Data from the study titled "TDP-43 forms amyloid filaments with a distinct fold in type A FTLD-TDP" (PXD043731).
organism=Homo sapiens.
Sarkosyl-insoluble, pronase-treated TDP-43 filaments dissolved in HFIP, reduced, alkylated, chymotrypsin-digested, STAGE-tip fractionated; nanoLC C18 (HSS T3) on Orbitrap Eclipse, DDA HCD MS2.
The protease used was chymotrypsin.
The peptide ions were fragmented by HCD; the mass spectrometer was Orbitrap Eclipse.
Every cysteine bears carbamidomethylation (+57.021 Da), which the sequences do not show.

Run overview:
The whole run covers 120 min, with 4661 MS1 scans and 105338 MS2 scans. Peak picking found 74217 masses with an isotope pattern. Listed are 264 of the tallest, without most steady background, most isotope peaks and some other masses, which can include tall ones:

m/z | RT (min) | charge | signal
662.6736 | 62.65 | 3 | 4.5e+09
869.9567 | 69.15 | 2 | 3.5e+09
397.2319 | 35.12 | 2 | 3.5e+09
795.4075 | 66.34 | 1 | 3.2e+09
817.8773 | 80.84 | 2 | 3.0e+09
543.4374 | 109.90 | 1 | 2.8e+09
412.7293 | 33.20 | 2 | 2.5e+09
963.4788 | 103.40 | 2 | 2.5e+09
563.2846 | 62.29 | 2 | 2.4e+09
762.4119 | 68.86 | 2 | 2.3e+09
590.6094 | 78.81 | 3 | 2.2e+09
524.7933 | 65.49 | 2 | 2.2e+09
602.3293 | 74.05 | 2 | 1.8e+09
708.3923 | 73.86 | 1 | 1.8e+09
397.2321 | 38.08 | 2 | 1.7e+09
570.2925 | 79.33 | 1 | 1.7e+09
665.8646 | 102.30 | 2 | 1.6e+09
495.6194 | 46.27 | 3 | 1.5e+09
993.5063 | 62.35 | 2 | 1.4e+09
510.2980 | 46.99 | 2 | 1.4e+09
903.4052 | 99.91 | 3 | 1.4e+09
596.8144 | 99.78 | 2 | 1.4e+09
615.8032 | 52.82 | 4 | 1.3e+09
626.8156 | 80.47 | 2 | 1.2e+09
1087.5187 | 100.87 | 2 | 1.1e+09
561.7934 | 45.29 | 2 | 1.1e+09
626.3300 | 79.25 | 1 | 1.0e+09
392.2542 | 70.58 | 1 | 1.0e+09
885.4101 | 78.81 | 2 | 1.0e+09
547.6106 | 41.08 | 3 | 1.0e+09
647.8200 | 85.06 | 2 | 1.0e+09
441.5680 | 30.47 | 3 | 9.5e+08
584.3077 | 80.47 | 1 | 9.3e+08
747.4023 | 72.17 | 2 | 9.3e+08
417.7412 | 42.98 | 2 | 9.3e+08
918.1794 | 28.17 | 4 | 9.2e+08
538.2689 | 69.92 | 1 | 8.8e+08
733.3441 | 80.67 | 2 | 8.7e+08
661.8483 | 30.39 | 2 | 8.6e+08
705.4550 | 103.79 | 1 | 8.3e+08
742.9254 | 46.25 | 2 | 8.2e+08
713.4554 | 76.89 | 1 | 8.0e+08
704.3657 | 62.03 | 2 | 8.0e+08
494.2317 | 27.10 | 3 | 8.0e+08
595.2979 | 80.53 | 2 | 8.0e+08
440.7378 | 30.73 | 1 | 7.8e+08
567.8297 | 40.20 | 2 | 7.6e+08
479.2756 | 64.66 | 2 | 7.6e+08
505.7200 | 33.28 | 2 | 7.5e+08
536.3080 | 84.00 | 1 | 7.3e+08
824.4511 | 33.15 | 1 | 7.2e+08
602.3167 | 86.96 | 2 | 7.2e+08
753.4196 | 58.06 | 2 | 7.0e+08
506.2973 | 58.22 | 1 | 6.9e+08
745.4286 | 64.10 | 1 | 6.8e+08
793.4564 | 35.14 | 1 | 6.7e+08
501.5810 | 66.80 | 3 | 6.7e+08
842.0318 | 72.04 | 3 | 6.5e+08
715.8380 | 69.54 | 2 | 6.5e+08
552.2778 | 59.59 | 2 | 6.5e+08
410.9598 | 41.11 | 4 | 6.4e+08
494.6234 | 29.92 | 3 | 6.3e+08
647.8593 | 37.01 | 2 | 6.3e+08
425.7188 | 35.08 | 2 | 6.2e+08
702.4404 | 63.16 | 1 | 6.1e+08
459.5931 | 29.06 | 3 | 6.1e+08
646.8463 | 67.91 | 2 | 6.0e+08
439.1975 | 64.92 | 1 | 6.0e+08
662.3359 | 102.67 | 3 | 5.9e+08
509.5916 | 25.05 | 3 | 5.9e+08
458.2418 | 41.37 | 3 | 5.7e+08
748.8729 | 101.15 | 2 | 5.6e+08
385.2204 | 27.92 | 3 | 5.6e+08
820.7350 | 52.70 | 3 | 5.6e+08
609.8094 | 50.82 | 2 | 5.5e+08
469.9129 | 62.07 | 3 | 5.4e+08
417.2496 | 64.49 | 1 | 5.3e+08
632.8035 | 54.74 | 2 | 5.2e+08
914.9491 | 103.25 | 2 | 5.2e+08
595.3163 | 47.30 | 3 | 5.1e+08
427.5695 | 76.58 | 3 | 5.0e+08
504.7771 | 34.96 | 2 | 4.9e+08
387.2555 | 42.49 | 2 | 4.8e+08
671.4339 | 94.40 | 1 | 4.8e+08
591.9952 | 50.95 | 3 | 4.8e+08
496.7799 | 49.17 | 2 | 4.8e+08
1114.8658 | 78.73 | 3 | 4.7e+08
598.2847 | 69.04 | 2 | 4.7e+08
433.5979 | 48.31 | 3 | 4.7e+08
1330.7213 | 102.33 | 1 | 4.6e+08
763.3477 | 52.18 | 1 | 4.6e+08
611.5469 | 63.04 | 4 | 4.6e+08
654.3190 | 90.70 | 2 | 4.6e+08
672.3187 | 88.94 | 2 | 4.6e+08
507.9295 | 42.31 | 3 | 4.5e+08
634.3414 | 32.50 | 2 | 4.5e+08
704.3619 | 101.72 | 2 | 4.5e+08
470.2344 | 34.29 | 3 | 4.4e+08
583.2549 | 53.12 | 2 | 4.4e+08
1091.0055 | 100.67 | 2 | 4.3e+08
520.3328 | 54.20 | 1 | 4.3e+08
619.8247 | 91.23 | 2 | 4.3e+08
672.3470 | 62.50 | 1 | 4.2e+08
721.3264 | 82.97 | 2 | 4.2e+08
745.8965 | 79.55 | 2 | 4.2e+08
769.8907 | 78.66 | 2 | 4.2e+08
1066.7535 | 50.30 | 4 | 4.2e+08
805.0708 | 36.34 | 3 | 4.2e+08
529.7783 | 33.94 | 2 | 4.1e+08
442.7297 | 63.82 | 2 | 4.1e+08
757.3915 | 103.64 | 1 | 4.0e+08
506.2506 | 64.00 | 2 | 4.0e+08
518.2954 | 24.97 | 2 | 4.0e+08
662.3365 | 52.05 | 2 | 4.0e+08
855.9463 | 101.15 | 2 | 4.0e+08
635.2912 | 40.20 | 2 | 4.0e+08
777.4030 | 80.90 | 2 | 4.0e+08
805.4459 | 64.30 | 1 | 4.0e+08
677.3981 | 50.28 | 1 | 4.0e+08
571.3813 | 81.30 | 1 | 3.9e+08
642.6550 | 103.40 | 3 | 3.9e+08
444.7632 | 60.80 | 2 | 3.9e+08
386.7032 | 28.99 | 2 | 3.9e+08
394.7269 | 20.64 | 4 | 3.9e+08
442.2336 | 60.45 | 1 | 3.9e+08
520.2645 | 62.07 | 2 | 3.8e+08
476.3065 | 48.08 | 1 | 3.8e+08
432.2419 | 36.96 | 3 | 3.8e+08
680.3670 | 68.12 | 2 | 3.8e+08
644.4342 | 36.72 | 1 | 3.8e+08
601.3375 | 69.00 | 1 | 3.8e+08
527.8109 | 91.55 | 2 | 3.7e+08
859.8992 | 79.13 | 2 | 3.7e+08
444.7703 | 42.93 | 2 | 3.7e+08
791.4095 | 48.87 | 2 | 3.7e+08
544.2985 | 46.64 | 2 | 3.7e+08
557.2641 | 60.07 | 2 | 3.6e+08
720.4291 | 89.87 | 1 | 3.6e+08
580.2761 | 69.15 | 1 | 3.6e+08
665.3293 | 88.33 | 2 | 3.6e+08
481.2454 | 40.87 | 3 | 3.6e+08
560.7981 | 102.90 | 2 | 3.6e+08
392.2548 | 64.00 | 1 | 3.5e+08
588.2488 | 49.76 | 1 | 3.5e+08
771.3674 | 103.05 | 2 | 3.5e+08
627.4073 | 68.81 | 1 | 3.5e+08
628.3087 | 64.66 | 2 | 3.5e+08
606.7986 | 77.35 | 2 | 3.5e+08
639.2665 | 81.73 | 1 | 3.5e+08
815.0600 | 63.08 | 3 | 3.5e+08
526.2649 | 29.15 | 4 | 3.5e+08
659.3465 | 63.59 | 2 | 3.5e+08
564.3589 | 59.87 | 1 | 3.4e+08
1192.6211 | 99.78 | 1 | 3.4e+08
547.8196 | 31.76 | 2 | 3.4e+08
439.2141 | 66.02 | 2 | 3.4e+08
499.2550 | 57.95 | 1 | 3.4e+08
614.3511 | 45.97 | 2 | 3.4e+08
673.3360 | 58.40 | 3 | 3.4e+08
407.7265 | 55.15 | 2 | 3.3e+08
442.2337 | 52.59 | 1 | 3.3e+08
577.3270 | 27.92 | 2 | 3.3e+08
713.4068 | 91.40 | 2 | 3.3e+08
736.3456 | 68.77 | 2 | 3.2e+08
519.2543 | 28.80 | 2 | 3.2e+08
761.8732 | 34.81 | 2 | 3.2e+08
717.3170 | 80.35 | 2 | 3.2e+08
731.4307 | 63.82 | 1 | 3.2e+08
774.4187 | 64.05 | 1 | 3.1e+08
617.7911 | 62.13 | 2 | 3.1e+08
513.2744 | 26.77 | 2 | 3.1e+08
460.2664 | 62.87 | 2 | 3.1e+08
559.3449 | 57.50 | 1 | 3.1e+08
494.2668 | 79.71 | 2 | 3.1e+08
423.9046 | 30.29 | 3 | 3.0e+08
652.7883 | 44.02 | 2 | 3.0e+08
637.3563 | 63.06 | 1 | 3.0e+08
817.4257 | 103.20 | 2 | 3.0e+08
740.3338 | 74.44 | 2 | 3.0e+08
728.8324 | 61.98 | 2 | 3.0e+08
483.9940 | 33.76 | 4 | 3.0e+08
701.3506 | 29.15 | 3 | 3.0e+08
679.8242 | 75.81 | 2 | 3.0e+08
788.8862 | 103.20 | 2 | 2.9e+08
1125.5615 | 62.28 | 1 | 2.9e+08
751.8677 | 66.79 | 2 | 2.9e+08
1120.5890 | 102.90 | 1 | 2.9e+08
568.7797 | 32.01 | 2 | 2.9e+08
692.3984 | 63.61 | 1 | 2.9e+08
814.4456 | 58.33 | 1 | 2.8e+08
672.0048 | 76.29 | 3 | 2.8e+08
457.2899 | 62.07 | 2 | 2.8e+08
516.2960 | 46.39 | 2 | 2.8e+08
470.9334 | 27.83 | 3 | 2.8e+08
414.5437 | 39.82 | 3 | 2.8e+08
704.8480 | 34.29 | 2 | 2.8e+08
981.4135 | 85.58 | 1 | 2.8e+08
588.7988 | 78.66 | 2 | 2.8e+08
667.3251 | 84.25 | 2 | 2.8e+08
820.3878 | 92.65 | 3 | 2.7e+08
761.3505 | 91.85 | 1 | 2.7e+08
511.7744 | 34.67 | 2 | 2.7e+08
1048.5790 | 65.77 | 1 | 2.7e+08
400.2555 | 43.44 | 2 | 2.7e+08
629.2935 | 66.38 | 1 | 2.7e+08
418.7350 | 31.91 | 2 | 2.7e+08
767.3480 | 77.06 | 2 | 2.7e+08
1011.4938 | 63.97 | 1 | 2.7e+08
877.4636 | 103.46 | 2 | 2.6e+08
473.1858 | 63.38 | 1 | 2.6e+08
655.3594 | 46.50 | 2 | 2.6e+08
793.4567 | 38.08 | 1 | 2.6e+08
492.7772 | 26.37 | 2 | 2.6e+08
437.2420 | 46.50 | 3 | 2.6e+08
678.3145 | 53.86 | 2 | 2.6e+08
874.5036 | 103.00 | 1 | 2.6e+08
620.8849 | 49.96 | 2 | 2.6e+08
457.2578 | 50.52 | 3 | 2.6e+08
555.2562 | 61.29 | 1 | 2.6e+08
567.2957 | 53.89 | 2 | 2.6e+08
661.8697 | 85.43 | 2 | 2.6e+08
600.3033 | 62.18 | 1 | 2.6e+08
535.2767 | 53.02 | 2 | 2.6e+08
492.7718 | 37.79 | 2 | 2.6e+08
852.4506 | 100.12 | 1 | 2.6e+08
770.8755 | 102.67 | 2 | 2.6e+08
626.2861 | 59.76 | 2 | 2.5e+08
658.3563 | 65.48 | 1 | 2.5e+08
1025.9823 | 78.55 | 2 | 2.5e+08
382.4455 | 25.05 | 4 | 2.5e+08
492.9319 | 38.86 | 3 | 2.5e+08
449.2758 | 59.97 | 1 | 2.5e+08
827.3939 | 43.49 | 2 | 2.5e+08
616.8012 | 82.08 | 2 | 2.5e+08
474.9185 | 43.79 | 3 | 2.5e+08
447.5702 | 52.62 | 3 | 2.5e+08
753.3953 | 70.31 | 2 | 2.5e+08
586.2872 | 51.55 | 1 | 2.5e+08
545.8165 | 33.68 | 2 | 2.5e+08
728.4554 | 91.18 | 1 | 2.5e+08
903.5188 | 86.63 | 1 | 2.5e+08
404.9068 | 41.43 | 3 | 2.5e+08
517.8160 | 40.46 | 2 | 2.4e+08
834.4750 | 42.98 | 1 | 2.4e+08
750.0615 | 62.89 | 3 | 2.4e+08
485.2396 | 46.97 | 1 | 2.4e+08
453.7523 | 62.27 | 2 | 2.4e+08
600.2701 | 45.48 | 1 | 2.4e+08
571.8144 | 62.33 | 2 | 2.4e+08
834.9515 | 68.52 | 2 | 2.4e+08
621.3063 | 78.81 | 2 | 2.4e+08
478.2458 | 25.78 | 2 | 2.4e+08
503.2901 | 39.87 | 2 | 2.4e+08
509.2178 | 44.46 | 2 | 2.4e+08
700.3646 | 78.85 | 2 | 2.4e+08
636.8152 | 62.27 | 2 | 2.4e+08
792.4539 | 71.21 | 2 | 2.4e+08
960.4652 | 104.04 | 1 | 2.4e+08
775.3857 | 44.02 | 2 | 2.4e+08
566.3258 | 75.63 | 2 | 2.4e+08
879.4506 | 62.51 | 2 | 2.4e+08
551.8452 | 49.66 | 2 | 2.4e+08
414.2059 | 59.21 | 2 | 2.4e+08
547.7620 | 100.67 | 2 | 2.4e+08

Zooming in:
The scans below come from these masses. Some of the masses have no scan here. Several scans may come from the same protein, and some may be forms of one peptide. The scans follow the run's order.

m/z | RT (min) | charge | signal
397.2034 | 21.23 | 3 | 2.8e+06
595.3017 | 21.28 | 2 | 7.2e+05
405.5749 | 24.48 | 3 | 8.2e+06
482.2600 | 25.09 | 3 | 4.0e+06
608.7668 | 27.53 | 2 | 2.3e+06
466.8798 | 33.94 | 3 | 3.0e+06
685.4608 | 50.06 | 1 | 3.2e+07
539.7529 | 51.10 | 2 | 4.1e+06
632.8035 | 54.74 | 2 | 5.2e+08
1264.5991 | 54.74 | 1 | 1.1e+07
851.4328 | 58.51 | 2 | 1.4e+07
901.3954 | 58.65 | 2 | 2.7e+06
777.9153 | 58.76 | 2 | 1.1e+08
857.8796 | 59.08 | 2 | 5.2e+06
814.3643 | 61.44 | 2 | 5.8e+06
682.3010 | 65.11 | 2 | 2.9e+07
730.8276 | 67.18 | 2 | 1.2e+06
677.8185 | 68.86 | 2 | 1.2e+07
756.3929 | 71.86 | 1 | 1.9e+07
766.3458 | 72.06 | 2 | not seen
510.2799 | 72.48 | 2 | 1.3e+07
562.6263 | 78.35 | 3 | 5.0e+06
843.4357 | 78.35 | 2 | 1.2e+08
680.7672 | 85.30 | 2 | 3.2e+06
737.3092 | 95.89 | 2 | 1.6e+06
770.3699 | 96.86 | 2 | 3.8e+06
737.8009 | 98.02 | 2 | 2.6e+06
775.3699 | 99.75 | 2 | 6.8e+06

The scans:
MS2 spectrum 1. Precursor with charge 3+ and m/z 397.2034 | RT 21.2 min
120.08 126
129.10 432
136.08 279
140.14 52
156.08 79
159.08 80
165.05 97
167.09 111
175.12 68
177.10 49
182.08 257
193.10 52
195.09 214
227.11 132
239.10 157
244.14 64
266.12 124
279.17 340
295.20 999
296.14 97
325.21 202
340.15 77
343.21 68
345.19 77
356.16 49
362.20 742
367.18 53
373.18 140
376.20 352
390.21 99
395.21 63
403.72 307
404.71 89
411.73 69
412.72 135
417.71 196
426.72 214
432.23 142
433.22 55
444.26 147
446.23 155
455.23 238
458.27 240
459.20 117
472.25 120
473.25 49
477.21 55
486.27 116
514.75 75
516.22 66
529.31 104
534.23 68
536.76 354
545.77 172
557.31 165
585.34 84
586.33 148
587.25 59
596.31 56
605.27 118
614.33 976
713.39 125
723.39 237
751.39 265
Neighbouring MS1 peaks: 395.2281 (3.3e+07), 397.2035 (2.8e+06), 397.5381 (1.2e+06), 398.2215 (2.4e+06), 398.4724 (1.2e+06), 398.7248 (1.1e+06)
Potential peptides:
#1 VSRELAGHTGY, probability 99%
Peak identities: 536.76 is y10-H2O(2+); 136.08 is imm(Y); 182.08 is y1; 455.23 is b4-NH3; 545.77 is y10(2+); 239.10 is y2; 444.26 is a4; 373.18 is SRE internal; 713.39 is b7; 266.12 is AGH internal; 472.25 is b4; 605.27 is y6; 459.20 is y4-H2O; 486.27 is SREL internal; 296.14 is GHT internal; 585.34 is b5; 340.15 is y3; 343.21 is b3; 534.23 is y5; 516.22 is y5-H2O; 587.25 is y6-H2O; 477.21 is y4

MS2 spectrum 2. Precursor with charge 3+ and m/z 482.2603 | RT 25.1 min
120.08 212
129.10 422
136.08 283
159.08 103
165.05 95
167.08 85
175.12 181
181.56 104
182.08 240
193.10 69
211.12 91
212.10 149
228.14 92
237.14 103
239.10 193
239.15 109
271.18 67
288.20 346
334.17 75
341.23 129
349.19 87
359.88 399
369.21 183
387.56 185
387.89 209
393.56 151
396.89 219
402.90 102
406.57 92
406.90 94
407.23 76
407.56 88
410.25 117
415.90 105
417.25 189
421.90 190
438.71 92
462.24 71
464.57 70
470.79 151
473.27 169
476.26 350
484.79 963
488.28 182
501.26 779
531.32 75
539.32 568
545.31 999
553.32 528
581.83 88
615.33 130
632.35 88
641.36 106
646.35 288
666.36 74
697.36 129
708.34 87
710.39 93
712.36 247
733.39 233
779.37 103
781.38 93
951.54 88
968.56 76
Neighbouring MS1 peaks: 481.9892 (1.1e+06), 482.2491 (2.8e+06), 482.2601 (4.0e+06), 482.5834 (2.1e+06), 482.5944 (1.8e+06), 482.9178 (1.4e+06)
Compared with scan 1, this peptide measures about 255.17 Da heavier. Shared peaks include scan 1's y1 and y2. Moved by the same mass: scan 1's b7 to 968.56 (b9 here).
Potential peptides:
#1 VRVSRELAGHTGY, probability 90%
Peak identities: 484.79 is b9(2+); 553.32 is b10(2+); 476.26 is parent-H2O(3+); 136.08 is imm(Y); 182.08 is y1; 120.08 is b2-NH3(2+); 239.10 is y2; 239.15 is b2-NH3; 710.39 is b6-NH3; 632.35 is b12(2+); 951.54 is b9-NH3; 968.56 is b9

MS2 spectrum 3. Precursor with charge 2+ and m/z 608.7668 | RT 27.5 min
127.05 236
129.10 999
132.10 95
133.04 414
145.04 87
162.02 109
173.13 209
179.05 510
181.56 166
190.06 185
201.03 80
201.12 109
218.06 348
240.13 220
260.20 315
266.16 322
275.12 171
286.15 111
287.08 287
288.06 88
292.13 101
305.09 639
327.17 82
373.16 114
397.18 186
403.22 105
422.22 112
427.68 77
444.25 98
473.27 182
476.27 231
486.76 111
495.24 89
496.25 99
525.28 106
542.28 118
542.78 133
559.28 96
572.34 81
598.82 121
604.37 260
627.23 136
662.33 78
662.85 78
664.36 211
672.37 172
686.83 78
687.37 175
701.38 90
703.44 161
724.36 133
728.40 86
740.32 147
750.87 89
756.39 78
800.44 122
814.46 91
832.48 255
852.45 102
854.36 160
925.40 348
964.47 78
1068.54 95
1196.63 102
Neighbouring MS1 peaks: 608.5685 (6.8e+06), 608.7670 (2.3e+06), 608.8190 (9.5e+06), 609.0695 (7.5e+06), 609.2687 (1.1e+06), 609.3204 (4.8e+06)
Potential peptides:
#1 TGHESDINAIC, probability 90%
Peak identities: 179.05 is y1; 133.04 is imm(C(cam)); 925.40 is b9; 854.36 is b8; 740.32 is b7; 627.23 is b6; 292.13 is y2; 427.68 is b8(2+)

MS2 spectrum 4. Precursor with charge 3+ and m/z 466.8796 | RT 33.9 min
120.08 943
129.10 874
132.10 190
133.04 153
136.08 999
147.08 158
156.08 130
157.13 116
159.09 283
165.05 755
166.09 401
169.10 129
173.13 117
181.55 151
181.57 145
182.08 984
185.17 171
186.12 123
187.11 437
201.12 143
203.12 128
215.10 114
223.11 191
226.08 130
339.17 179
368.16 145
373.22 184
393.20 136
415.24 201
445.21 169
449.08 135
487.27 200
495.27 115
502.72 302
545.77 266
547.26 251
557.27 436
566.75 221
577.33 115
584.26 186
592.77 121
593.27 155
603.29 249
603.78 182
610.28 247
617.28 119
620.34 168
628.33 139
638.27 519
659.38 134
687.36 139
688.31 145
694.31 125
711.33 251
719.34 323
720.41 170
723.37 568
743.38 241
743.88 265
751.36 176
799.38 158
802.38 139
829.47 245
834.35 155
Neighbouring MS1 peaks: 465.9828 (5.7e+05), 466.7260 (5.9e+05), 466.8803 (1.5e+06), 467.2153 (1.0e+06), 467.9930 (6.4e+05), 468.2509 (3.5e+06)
Potential peptides:
#1 DVREGMCRQTF, probability 99%
Peak identities: 120.08 is imm(F); 187.11 is a2; 557.27 is b5; 166.09 is y1; 502.72 is b8(2+); 711.33 is y5; 566.75 is b9(2+); 584.26 is y9-NH3(2+); 593.27 is y9(2+)+i; 133.04 is imm(C(cam)); 688.31 is b6; 694.31 is y5-NH3; 592.77 is y9(2+); 617.28 is b10(2+); 215.10 is b2

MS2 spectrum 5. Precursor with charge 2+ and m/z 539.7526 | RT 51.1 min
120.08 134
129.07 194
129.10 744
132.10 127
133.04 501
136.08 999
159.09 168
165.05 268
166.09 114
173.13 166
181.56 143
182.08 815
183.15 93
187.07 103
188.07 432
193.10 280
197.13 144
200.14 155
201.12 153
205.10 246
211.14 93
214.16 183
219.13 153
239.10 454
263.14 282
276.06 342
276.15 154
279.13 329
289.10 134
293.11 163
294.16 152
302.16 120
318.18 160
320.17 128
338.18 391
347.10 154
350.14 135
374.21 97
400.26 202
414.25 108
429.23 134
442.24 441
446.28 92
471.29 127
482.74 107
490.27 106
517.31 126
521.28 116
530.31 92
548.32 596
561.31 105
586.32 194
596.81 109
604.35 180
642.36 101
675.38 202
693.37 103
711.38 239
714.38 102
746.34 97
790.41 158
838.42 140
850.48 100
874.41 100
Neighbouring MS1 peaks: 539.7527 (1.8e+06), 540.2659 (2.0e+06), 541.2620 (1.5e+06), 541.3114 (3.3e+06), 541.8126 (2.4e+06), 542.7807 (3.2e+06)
Potential peptides:
#1 GACDASAKLW, probability 90%
Peak identities: 133.04 is imm(C(cam)); 205.10 is y1; 675.38 is y6; 129.07 is b2; 604.35 is y5; 159.09 is imm(W); 318.18 is y2; 790.41 is y7; 289.10 is b3; 517.31 is y4; 874.41 is b9; 446.28 is y3

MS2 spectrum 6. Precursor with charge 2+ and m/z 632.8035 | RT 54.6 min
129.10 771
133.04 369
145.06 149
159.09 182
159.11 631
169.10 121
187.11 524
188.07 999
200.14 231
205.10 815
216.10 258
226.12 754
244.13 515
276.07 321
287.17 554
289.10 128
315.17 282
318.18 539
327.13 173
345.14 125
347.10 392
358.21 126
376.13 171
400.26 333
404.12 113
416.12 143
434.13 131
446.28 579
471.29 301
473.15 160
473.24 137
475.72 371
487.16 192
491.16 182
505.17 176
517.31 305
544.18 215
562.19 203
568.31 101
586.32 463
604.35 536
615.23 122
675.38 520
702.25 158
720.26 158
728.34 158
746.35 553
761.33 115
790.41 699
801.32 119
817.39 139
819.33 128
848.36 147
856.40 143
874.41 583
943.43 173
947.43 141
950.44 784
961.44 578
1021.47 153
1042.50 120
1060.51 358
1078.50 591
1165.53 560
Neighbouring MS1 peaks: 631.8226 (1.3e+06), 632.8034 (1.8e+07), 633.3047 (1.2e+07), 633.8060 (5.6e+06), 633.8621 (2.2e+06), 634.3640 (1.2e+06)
Relative to scan 5, this peptide measures about 186.10 Da heavier. Recurring here: that scan's y1, y2, y3, y4, y5, y6 and y7. Shifted by that mass: scan 5's b2 to 315.17 (b4 here), b9 to 1060.51 (b11 here).
Potential peptides:
#1 VSGACDASAKLW, probability 99%
Peak identities: 205.10 is y1; 950.44 is y8; 226.12 is b3-H2O; 790.41 is y7; 159.11 is a2; 1078.50 is y10; 446.28 is y3; 1165.53 is y11; 287.17 is a4; 318.18 is y2; 604.35 is y5; 187.11 is b2; 675.38 is y6; 244.13 is b3; 347.10 is ACD internal; 475.72 is y8(2+); 133.04 is imm(C(cam)); 1060.51 is b11; 400.26 is SAKL internal; 276.07 is CD internal; 517.31 is y4; 315.17 is b4; 216.10 is SGA internal; 200.14 is AK internal; 159.09 is imm(W); 376.13 is SGAC internal; 1021.47 is y9; 145.06 is SG internal; 947.43 is b10; 434.13 is CDAS internal; 289.10 is GAC internal; 819.33 is b9; 358.21 is ASAK internal; 345.14 is DASA internal; 169.10 is b2-H2O; 1042.50 is b11-H2O; 801.32 is b9-H2O; 404.12 is GACD internal

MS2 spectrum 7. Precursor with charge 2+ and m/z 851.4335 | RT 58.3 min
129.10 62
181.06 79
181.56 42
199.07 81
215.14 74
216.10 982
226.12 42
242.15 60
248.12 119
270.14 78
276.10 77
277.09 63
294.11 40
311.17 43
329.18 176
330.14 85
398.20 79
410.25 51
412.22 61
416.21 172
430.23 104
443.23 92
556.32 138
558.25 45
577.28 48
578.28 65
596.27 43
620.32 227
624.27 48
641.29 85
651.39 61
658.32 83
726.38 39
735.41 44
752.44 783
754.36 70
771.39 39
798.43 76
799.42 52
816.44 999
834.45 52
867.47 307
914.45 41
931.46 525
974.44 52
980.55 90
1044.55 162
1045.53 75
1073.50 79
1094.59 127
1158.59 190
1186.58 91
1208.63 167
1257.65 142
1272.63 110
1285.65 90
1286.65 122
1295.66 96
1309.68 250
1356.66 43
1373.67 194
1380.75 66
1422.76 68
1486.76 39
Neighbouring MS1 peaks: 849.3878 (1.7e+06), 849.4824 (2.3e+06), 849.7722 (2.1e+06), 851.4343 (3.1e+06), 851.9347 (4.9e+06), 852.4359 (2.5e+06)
Potential peptides:
#1 SQITNNIDPVGRIQM(+15.99), probability 99%
Peak identities: 816.44 is y7; 216.10 is b2; 752.44 is y7-CH4SO; 931.46 is y8; 867.47 is y8-CH4SO; 1309.68 is y12-CH4SO; 620.32 is y5; 1373.67 is y12; 1158.59 is y10; 329.18 is b3; 1208.63 is y11-CH4SO; 1044.55 is y9; 556.32 is y5-CH4SO; 1094.59 is y10-CH4SO; 1272.63 is y11; 430.23 is b4; 1295.66 is b12; 443.23 is ITNN internal; 980.55 is y9-CH4SO; 641.29 is b6-NH3; 330.14 is TNN internal; 658.32 is b6; 199.07 is b2-NH3; 276.10 is y2-H2O; 215.14 is IT internal; 754.36 is b7-NH3; 1422.76 is y13-CH4SO; 277.09 is y2-NH3; 651.39 is PVGRIQ internal; 412.22 is b4-H2O; 242.15 is QI internal; 799.42 is y7-NH3; 410.25 is PVGR internal; 1356.66 is y12-NH3; 311.17 is b3-H2O; 914.45 is y8-NH3; 294.11 is y2; 771.39 is b7; 1486.76 is y13

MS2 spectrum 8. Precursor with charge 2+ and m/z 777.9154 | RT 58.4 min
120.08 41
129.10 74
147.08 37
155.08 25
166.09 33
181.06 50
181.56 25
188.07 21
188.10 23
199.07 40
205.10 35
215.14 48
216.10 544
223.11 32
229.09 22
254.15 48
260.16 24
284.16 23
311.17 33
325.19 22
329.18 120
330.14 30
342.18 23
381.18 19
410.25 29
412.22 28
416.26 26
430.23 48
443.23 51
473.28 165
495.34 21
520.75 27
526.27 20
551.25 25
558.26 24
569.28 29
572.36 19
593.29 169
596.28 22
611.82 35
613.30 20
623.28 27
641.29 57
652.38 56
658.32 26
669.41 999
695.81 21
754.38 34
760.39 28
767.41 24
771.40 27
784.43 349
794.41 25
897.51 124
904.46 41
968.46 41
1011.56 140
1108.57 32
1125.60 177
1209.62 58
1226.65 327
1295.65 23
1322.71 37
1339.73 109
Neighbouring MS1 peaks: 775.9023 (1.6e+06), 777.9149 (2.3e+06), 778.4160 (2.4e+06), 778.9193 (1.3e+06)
Compared with scan 7, the neutral mass is about 147.04 Da lighter. Shared peaks include scan 7's b2, b3, b4, b6 and b7. Shifted by that mass: scan 7's y2 to 147.08 (y1 here), y5 to 473.28 (y4 here), y7 to 669.41 (y6 here), y8 to 784.43 (y7 here), y9 to 897.51 (y8 here).
Potential peptides:
#1 SQITNNIDPVGRIQ, probability 99%
Peak identities: 669.41 is y6; 216.10 is b2; 784.43 is y7; 1226.65 is y11; 1125.60 is y10; 473.28 is y4; 1011.56 is y9; 897.51 is y8; 329.18 is b3; 1339.73 is y12; 1209.62 is y11-NH3; 641.29 is b6-NH3; 652.38 is y6-NH3; 443.23 is ITNN internal; 215.14 is IT internal; 254.15 is PVG internal; 430.23 is b4; 199.07 is b2-NH3; 147.08 is y1; 1322.71 is y12-NH3; 754.38 is b7-NH3; 311.17 is b3-H2O; 1108.57 is y10-NH3; 330.14 is TNN internal; 410.25 is PVGR internal; 412.22 is b4-H2O; 771.40 is b7; 658.32 is b6; 416.26 is y3; 260.16 is y2; 767.41 is y7-NH3; 188.10 is a2; 342.18 is NNI internal; 229.09 is NN internal; 526.27 is b5-H2O; 572.36 is y5

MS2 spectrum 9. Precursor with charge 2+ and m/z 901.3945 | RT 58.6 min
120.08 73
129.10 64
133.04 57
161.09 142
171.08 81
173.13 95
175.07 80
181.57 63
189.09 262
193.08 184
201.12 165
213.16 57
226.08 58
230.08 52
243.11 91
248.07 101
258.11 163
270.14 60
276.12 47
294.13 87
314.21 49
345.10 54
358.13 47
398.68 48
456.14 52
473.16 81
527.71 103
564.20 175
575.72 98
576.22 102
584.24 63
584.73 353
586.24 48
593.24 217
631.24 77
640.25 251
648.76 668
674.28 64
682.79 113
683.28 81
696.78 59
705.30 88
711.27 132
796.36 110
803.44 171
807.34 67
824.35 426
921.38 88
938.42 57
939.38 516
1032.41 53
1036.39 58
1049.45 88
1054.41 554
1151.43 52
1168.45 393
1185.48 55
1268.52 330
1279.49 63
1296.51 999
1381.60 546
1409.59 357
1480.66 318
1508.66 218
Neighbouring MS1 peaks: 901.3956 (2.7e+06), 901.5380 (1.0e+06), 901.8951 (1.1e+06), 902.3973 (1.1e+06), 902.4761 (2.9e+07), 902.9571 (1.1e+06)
Potential peptides:
#1 SCCRFLDDNQIVTSS, probability 99%
Peak identities: 1296.51 is b10; 648.76 is b10(2+); 1054.41 is b8; 1381.60 is a11; 939.38 is b7; 824.35 is b6; 1168.45 is b9; 1409.59 is b11; 584.73 is b9(2+); 1268.52 is a10; 1480.66 is a12; 189.09 is TS internal; 640.25 is b10-NH3(2+); 1508.66 is b12; 193.08 is y2; 564.20 is b4; 201.12 is VT internal; 161.09 is TS-CO internal; 711.27 is b5; 796.36 is a6; 527.71 is b8(2+); 576.22 is b9-NH3(2+); 248.07 is b2; 575.72 is b9-H2O(2+); 173.13 is VT-CO internal; 243.11 is NQ internal; 705.30 is b11(2+); 294.13 is y3; 171.08 is TS-H2O internal; 473.16 is DDNQ internal; 175.07 is y2-H2O; 120.08 is imm(F); 1279.49 is b10-NH3; 696.78 is b11-NH3(2+); 1036.39 is b8-H2O; 213.16 is IV internal; 133.04 is imm(C(cam)); 345.10 is DDN internal; 230.08 is DN internal; 1151.43 is b9-NH3; 314.21 is IVT internal; 276.12 is y3-H2O; 358.13 is DNQ internal

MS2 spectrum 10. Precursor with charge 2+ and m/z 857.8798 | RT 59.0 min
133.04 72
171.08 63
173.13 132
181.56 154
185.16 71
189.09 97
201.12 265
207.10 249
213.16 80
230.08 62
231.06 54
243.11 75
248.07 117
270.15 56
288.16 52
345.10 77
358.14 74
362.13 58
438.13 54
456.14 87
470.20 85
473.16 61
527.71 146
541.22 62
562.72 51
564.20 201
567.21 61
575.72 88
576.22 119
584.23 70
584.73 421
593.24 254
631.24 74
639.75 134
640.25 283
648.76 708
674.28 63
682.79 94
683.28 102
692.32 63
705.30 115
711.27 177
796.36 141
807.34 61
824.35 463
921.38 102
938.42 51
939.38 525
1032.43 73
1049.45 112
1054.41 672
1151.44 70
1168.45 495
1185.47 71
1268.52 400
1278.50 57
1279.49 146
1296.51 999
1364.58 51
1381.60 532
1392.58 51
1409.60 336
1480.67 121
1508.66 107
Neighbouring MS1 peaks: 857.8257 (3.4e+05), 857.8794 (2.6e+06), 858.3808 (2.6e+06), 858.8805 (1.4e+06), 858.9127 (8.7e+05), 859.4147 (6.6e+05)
Relative to scan 9, the neutral mass is about 87.03 Da lighter. Shared peaks include scan 9's b8(2+), b9, b9(2+), b10, b10(2+), b11, b11(2+) and b12. Shifted by that mass: that scan's y3 to 207.10 (y2 here).
Potential peptides:
#1 SCCRFLDDNQIVTS, probability 99%
Peak identities: 1296.51 is b10; 648.76 is b10(2+); 1054.41 is b8; 1381.60 is a11; 939.38 is b7; 1168.45 is b9; 824.35 is b6; 584.73 is b9(2+); 1268.52 is a10; 1409.60 is b11; 640.25 is b10-NH3(2+); 201.12 is VT internal; 207.10 is y2; 564.20 is b4; 711.27 is b5; 527.71 is b8(2+); 1279.49 is b10-NH3; 796.36 is b13-H2O(2+); 639.75 is b10-H2O(2+); 173.13 is VT-CO internal; 1480.67 is a12; 576.22 is b9-NH3(2+); 248.07 is b2; 705.30 is b11(2+); 1508.66 is b12; 189.09 is y2-H2O; 575.72 is b9-H2O(2+); 470.20 is b7(2+); 213.16 is IV internal; 345.10 is DDN internal; 243.11 is NQ internal; 358.14 is DNQ internal; 133.04 is imm(C(cam)); 185.16 is IV-CO internal; 230.08 is DN internal; 473.16 is DDNQ internal; 1278.50 is b10-H2O; 231.06 is DD internal; 288.16 is y3-H2O; 1392.58 is b11-NH3

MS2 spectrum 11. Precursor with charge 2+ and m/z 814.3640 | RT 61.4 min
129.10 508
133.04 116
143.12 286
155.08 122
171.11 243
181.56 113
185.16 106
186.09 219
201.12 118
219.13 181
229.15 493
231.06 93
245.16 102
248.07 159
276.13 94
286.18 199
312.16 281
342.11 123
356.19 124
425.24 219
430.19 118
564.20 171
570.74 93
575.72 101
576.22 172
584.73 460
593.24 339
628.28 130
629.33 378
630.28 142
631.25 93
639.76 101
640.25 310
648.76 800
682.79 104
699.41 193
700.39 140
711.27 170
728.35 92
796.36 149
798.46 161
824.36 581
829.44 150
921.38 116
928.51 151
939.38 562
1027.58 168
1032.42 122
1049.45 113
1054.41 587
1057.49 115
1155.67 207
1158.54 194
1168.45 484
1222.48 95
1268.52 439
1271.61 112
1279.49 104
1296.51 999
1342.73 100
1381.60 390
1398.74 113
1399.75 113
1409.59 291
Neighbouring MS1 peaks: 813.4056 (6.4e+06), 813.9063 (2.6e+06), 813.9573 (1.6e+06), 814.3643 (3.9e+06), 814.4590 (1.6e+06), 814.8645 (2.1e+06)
Compared with scan 10, the neutral mass is about 87.03 Da lighter. The peaks in common include that scan's b6, b7, b8, b9, b9(2+), b10, b10(2+) and b11.
Potential peptides:
#1 SCCRFLDDNQIVT, probability 99%
Peak identities: 1296.51 is b10; 648.76 is b10(2+); 1054.41 is b8; 824.36 is b6; 939.38 is b7; 1168.45 is b9; 584.73 is b9(2+); 1268.52 is a10; 1381.60 is a11; 640.25 is b10-NH3(2+); 1409.59 is b11; 219.13 is y2; 576.22 is b9-NH3(2+); 564.20 is b4; 711.27 is b5; 248.07 is b2; 796.36 is a6; 356.19 is NQI internal; 201.12 is y2-H2O; 133.04 is imm(C(cam)); 1279.49 is b10-NH3; 639.76 is b10-H2O(2+); 575.72 is b9-H2O(2+); 231.06 is DD internal

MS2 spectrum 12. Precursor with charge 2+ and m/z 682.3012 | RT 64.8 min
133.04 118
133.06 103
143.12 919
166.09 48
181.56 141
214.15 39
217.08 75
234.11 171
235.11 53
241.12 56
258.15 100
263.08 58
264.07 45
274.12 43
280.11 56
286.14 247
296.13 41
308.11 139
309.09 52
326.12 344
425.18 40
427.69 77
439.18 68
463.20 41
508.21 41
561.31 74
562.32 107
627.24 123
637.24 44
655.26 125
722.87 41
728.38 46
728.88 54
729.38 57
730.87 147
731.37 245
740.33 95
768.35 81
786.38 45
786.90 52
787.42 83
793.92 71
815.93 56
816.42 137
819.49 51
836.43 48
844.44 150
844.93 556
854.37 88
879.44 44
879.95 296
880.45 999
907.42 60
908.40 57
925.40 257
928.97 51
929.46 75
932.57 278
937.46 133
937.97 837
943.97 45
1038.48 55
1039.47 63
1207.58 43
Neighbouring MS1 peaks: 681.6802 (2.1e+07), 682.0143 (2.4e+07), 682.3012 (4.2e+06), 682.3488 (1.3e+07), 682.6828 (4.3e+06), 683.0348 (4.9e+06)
Compared with scan 3, the neutral mass is about 147.07 Da heavier. Recurring here: that scan's b6, b7, b8, b8(2+) and b9. Moved by the same mass: that scan's y1 to 326.12 (y2 here).
Potential peptides:
#1 TGHESDINAICF, probability 90%
Peak identities: 326.12 is y2; 925.40 is b9; 308.11 is y2-H2O; 627.24 is b6; 133.04 is imm(C(cam)); 740.33 is b7; 854.37 is b8; 427.69 is b8(2+); 1038.48 is b10; 166.09 is y1; 296.13 is b3; 463.20 is b9(2+); 425.18 is b4

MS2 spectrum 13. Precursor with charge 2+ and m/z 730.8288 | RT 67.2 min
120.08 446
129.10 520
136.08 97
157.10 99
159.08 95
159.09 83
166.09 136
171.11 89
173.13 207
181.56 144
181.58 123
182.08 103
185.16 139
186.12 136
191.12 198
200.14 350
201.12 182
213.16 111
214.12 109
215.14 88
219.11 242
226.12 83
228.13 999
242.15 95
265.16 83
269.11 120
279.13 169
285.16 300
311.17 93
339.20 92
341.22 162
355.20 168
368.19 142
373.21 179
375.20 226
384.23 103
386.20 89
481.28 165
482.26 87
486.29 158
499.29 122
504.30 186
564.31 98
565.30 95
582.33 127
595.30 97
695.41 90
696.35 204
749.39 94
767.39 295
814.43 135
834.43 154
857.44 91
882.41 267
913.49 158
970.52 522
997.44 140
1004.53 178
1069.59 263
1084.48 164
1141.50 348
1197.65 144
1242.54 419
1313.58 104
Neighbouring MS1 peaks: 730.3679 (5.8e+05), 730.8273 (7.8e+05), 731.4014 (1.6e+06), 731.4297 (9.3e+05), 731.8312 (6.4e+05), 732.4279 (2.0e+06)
Potential peptides:
#1 FATGSDDATCRLF, probability 99%
Peak identities: 120.08 is imm(F); 1242.54 is y11; 1141.50 is y10; 767.39 is y6; 882.41 is y7; 219.11 is b2; 696.35 is y5; 191.12 is a2; 1084.48 is y9; 997.44 is y8; 166.09 is y1; 1313.58 is y12; 595.30 is y4

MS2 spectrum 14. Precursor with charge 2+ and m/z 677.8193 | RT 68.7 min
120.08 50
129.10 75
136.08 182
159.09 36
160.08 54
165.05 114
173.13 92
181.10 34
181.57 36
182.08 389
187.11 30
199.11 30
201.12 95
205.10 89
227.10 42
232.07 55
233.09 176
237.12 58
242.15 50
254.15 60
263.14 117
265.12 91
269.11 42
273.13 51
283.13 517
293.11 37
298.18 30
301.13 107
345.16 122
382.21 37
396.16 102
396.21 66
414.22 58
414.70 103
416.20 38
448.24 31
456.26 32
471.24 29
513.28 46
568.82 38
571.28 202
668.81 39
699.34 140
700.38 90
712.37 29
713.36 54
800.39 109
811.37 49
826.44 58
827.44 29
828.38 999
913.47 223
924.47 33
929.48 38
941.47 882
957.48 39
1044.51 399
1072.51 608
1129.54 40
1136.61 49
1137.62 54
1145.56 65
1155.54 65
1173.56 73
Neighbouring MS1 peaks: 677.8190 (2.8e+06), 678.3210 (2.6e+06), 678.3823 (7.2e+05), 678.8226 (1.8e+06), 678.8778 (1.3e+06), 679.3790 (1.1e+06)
Potential peptides:
#1 DLRADQELMTY, probability 99%
Peak identities: 828.38 is b7; 941.47 is b8; 1072.51 is b9; 283.13 is y2; 1044.51 is a9; 182.08 is y1; 913.47 is a8; 571.28 is b5; 136.08 is imm(Y); 233.09 is MT internal; 699.34 is b6; 800.39 is a7; 414.70 is b7(2+); 396.16 is y3-H2O; 201.12 is a2; 265.12 is y2-H2O; 205.10 is MT-CO internal; 1173.56 is b10; 1145.56 is a10; 1155.54 is b10-H2O; 811.37 is b7-NH3; 668.81 is parent-H2O(2+); 456.26 is b4; 471.24 is b8(2+)

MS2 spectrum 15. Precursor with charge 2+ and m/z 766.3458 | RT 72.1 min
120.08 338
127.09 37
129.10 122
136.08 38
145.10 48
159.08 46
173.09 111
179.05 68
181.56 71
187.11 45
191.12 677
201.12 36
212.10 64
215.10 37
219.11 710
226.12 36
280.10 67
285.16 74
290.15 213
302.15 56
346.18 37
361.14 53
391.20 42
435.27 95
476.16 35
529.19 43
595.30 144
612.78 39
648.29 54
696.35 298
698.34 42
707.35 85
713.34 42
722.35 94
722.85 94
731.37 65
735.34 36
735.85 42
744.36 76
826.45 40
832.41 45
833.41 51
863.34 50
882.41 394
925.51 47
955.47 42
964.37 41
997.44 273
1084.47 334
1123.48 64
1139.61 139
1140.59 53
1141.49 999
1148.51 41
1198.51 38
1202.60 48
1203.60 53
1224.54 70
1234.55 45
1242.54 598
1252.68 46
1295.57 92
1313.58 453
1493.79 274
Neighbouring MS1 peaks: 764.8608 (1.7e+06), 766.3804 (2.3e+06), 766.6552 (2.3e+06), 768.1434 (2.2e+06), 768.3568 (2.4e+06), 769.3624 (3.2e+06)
Relative to scan 13, this peptide measures about 71.03 Da heavier. Recurring here: scan 13's y4, y5, y7, y8, y9, y10, y11 and y12. Moved by the same mass: scan 13's b2 to 290.15 (b3 here).
Potential peptides:
#1 AFATGSDDATCRLF, probability 99%
Peak identities: 1141.49 is y10; 219.11 is b2; 191.12 is a2; 1242.54 is y11; 1313.58 is y12; 882.41 is y7; 120.08 is imm(F); 1084.47 is y9; 696.35 is y5; 997.44 is y8; 290.15 is b3; 595.30 is y4; 173.09 is AT internal; 435.27 is y3; 1295.57 is y12-H2O; 1224.54 is y11-H2O; 1123.48 is y10-H2O; 648.29 is y12-H2O(2+); 361.14 is TGSD internal; 145.10 is AT-CO internal; 159.08 is TG internal; 391.20 is b4; 612.78 is y11-H2O(2+)

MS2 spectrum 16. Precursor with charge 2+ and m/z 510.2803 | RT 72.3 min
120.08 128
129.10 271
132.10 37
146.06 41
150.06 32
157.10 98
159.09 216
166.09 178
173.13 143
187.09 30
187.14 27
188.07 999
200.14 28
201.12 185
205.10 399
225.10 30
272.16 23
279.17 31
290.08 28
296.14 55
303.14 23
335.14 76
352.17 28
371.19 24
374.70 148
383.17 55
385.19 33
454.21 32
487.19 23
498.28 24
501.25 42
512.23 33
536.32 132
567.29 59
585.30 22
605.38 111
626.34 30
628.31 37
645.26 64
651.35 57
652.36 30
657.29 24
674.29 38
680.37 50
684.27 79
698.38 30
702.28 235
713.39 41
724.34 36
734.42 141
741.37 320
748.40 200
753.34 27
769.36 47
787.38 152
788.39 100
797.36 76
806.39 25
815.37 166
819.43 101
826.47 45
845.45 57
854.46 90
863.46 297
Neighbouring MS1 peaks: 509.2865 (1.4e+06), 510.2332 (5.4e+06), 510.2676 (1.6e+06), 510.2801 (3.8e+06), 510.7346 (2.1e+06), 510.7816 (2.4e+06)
Potential peptides:
#1 SLAPDTRLF, probability 99%
Peak identities: 748.40 is y6; 201.12 is b2; 166.09 is y1; 374.70 is y6(2+); 173.13 is a2; 536.32 is y4; 120.08 is imm(F); 819.43 is y7; 651.35 is y5; 279.17 is y2; 272.16 is b3

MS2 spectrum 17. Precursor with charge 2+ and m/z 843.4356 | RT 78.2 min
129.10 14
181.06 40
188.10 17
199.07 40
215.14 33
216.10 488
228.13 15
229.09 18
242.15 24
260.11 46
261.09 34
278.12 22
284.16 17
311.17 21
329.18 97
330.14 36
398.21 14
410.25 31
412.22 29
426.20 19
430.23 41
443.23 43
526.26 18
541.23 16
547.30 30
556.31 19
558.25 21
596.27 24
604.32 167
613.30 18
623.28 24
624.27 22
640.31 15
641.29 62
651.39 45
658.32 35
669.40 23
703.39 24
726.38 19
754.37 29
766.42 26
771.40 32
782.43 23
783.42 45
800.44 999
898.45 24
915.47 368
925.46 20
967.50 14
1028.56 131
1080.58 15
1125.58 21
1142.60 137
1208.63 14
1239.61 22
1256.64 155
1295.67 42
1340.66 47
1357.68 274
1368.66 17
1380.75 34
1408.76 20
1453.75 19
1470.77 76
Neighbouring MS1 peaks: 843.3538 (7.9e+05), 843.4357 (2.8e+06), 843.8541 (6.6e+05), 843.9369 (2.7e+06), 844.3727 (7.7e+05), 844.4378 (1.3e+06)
Compared with scan 7, the neutral mass is about 16.00 Da lighter. Recurring here: that scan's b2, b3, b4, b6, b7 and b12. Moved by the same mass: scan 7's y2 to 278.12, y5 to 604.32, y7 to 800.44, y8 to 915.47, y9 to 1028.56.
Potential peptides:
#1 SQITNNIDPVGRIQM, probability 99%
Peak identities: 800.44 is y7; 216.10 is b2; 915.47 is y8; 1357.68 is y12; 604.32 is y5; 1256.64 is y11; 1142.60 is y10; 1028.56 is y9; 329.18 is b3; 1470.77 is y13; 641.29 is b6-NH3; 1340.66 is y12-NH3; 260.11 is y2-H2O; 783.42 is y7-NH3; 651.39 is PVGRIQ internal; 443.23 is ITNN internal; 1295.67 is b12; 430.23 is b4; 199.07 is b2-NH3; 330.14 is TNN internal; 658.32 is b6; 1380.75 is a13; 261.09 is y2-NH3; 215.14 is IT internal; 771.40 is b7; 410.25 is PVGR internal; 547.30 is y4; 754.37 is b7-NH3; 412.22 is b4-H2O; 242.15 is QI internal; 703.39 is y6; 898.45 is y8-NH3; 278.12 is y2; 1239.61 is y11-NH3; 1125.58 is y10-NH3; 311.17 is b3-H2O; 1408.76 is b13; 1453.75 is y13-NH3; 526.26 is b5-H2O; 229.09 is NN internal; 188.10 is a2; 228.13 is NI internal; 640.31 is b6-H2O

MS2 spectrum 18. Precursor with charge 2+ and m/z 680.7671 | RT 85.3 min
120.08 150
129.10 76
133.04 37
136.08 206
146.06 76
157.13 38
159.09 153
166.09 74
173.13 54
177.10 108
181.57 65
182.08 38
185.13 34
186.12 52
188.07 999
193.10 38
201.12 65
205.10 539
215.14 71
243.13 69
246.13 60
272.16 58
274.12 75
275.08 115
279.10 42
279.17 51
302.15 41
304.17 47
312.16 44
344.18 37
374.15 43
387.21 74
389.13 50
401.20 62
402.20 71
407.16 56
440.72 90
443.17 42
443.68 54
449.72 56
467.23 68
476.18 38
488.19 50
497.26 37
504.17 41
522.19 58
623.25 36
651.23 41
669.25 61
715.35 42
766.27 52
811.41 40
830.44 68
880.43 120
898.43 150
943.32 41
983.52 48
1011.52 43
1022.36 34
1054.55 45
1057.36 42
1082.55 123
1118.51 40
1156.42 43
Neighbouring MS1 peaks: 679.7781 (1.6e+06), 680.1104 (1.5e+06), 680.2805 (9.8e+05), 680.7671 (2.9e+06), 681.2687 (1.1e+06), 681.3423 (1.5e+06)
Potential peptides:
#1 AGYDDFNCNVW, probability 99%
Peak identities: 205.10 is y1; 136.08 is imm(Y); 159.09 is imm(W); 120.08 is imm(F); 274.12 is b3-H2O; 669.25 is b6; 522.19 is b5; 407.16 is b4; 766.27 is b7-NH3; 389.13 is NCN internal; 488.19 is NCNV internal; 304.17 is y2; 374.15 is CNV internal; 1156.42 is b10; 1057.36 is b9; 504.17 is b5-H2O; 943.32 is b8; 133.04 is imm(C(cam))

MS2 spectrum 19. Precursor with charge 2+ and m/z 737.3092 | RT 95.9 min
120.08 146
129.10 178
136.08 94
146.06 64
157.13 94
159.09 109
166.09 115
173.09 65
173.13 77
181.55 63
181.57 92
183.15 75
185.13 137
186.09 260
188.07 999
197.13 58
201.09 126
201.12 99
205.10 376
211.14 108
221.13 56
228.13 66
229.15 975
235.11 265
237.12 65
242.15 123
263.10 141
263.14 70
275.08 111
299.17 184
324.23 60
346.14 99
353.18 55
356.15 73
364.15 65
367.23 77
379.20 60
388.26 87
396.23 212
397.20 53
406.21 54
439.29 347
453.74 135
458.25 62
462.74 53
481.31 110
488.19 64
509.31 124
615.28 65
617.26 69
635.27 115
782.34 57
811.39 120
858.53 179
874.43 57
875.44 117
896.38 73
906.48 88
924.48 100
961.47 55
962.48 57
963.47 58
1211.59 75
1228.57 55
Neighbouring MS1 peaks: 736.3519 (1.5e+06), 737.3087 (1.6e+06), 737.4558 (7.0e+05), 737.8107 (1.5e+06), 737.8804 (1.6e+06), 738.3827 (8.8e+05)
Relative to scan 18, the neutral mass is about 113.08 Da heavier. Recurring here: that scan's y1. Moved by the same mass: scan 18's b5 to 635.27 (b6 here), b6 to 782.34 (b7 here).
Potential peptides:
#1 LAGYDDFNCNVW, probability 99%
Peak identities: 205.10 is y1; 120.08 is imm(F); 185.13 is b2; 242.15 is b3; 635.27 is b6; 159.09 is imm(W); 136.08 is imm(Y); 157.13 is a2; 896.38 is b8; 617.26 is b6-H2O; 782.34 is b7
Apparently also in the isolation window: DFTFSPEEMKQL, charge 2, m/z 736.34; its peaks: 263.10 is b2; 364.15 is b3; 388.26 is y3; 874.43 is y7; 961.47 is y8

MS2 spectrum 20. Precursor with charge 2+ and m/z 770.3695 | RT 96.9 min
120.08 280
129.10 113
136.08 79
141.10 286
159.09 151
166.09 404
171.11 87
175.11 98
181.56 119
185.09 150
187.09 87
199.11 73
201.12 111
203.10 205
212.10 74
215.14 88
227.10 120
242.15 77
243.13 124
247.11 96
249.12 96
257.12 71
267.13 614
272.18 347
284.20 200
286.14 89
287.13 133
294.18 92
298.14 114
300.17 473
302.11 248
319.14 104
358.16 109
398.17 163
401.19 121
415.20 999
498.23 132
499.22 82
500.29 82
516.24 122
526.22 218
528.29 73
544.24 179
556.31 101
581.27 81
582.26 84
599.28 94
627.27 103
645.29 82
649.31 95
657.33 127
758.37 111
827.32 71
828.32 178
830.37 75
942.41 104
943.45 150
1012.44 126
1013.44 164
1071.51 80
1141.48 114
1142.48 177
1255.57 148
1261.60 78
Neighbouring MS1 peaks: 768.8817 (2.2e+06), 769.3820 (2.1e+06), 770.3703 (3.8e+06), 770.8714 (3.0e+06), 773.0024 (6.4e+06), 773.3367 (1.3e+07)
Potential peptides:
#1 LWDIETGQQTTTF, probability 99%
Peak identities: 415.20 is b3; 267.13 is y2; 300.17 is b2; 166.09 is y1; 272.18 is a2; 120.08 is imm(F); 302.11 is WD internal; 203.10 is TT internal; 544.24 is WDIE internal; 159.09 is imm(W); 185.09 is TT-H2O internal; 943.45 is b8; 287.13 is TGQ internal; 657.33 is b5; 243.13 is IE internal; 758.37 is b6; 358.16 is DIE internal; 175.11 is TT-CO internal; 249.12 is y2-H2O; 215.14 is IE-CO internal; 500.29 is a4; 1071.51 is b9; 528.29 is b4; 257.12 is QQ internal

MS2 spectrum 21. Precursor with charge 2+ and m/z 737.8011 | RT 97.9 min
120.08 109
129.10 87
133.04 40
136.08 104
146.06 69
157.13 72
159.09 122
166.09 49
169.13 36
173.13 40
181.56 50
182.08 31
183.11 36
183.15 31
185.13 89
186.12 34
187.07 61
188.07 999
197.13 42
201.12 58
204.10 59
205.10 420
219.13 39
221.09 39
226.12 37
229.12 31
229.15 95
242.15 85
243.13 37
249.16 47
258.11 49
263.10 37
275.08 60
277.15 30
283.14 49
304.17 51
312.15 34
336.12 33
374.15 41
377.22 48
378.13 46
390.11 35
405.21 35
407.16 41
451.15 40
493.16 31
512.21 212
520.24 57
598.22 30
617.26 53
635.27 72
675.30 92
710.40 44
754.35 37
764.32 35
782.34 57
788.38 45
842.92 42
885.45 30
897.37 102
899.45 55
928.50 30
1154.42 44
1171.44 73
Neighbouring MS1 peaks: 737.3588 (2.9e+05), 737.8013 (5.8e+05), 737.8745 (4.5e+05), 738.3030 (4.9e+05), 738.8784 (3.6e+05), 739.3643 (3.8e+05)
Relative to scan 19, this peptide measures about 0.98 Da heavier. Shared peaks include scan 19's b2, b3, b6, b7 and y1. Moved by the same mass: that scan's b8 to 897.37.
Potential peptides:
#1 LAGYDDFN(+0.98)CNVW, probability 90%
#2 LAGYDDFNCN(+0.98)VW, probability 5%
These differ only in where the modification sits.
Peak identities under the best match: 205.10 is y1; 159.09 is imm(W); 120.08 is imm(F); 136.08 is imm(Y); 897.37 is b8; 185.13 is b2; 242.15 is b3; 1171.44 is b10; 635.27 is b6; 157.13 is a2; 520.24 is b5; 782.34 is b7; 617.26 is b6-H2O; 304.17 is y2; 377.22 is a4; 378.13 is DDF internal; 1154.42 is b10-NH3; 374.15 is CNV internal; 407.16 is AGYD internal; 133.04 is imm(C(cam)); 451.15 is GYDD internal; 764.32 is b7-H2O; 390.11 is N(+0.98)CN internal; 405.21 is b4; 336.12 is GYD internal; 493.16 is DDFN(+0.98) internal

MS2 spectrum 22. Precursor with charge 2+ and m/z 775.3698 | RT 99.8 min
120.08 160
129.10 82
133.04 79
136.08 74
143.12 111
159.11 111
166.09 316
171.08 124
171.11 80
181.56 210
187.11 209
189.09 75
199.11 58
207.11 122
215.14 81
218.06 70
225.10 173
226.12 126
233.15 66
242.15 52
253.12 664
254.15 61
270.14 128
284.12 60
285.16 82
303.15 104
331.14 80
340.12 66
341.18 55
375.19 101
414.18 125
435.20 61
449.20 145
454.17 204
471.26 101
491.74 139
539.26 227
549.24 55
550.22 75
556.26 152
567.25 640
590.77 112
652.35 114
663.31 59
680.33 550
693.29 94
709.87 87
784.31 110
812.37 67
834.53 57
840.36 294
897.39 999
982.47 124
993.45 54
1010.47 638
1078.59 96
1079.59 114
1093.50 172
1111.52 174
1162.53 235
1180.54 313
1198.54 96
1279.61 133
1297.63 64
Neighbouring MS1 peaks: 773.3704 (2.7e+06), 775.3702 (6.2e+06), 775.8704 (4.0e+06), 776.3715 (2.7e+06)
Potential peptides:
#1 SHDNIICGITSVSF, probability 99%
Peak identities: 897.39 is b8; 253.12 is y2; 567.25 is b5; 1010.47 is b9; 680.33 is b6; 166.09 is y1; 1180.54 is b11-H2O; 840.36 is b7; 539.26 is a5; 187.11 is SV internal; 454.17 is b4; 1111.52 is b10; 225.10 is b2; 1093.50 is b10-H2O; 120.08 is imm(F); 556.26 is b10(2+); 449.20 is b8(2+); 1279.61 is b12-H2O; 171.08 is TS-H2O internal; 982.47 is a9; 590.77 is b11-H2O(2+); 143.12 is GI-CO internal; 159.11 is SV-CO internal; 375.19 is TSVS internal; 1198.54 is b11; 215.14 is IT internal; 331.14 is ICG internal; 171.11 is GI internal; 133.04 is imm(C(cam)); 550.22 is b5-NH3; 189.09 is TS internal; 218.06 is CG internal; 812.37 is a7; 340.12 is b3; 663.31 is b6-NH3; 549.24 is b5-H2O; 993.45 is b9-NH3

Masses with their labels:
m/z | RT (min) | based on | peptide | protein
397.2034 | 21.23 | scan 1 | VSRELAGHTGY | GNB1
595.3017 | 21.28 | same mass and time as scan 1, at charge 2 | VSRELAGHTGY | GNB1
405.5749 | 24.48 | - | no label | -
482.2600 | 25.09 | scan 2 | VRVSRELAGHTGY | GNB1
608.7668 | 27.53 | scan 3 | TGHESDINAIC | GNB1 (or a close relative)
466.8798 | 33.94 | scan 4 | DVREGMCRQTF | GNB1
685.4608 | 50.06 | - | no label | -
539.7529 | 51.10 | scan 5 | GACDASAKLW | GNB1 (or a close relative)
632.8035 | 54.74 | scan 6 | VSGACDASAKLW | GNB1
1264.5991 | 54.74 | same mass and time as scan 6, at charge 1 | VSGACDASAKLW | GNB1
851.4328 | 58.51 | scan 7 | SQITNNIDPVGRIQM(+15.99) | GNB1
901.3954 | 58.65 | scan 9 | SCCRFLDDNQIVTSS | GNB1
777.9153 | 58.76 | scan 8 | SQITNNIDPVGRIQ | GNB1
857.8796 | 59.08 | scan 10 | SCCRFLDDNQIVTS | GNB1
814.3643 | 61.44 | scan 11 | SCCRFLDDNQIVT | GNB1
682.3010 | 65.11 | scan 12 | TGHESDINAICF | GNB1 (or a close relative)
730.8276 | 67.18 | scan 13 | FATGSDDATCRLF | GNB1 (or a close relative)
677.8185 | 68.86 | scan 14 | DLRADQELMTY | GNB1
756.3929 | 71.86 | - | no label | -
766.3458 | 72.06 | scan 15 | AFATGSDDATCRLF | GNB1 (or a close relative)
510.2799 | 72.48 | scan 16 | SLAPDTRLF | GNB1
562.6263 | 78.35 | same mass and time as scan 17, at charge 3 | SQITNNIDPVGRIQM | GNB1
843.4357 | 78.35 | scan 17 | SQITNNIDPVGRIQM | GNB1
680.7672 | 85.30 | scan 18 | AGYDDFNCNVW | GNB1 (or a close relative)
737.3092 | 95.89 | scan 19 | LAGYDDFNCNVW | GNB1 (or a close relative)
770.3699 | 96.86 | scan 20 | LWDIETGQQTTTF | GNB1
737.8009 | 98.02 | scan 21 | LAGYDDFN(+0.98)CNVW (site uncertain) | GNB1 (or a close relative)
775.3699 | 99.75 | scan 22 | SHDNIICGITSVSF | GNB1

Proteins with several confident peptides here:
- Scans 1, 2, 3, 4, 5, 6, 7, 8, 9, 10, 11, 12, 13, 14, 15, 16, 17, 18, 19, 20, 21 and 22: 20 peptides of Guanine nucleotide-binding protein G(I)/G(S)/G(T) subunit beta-1 (GNB1, P62873). These scans cover residues 31-45, 133-145, 147-161, 168-180, 191-234, 240-278 and 286-297 of its 340 residues. 7 of the peptides could also come from a close relative.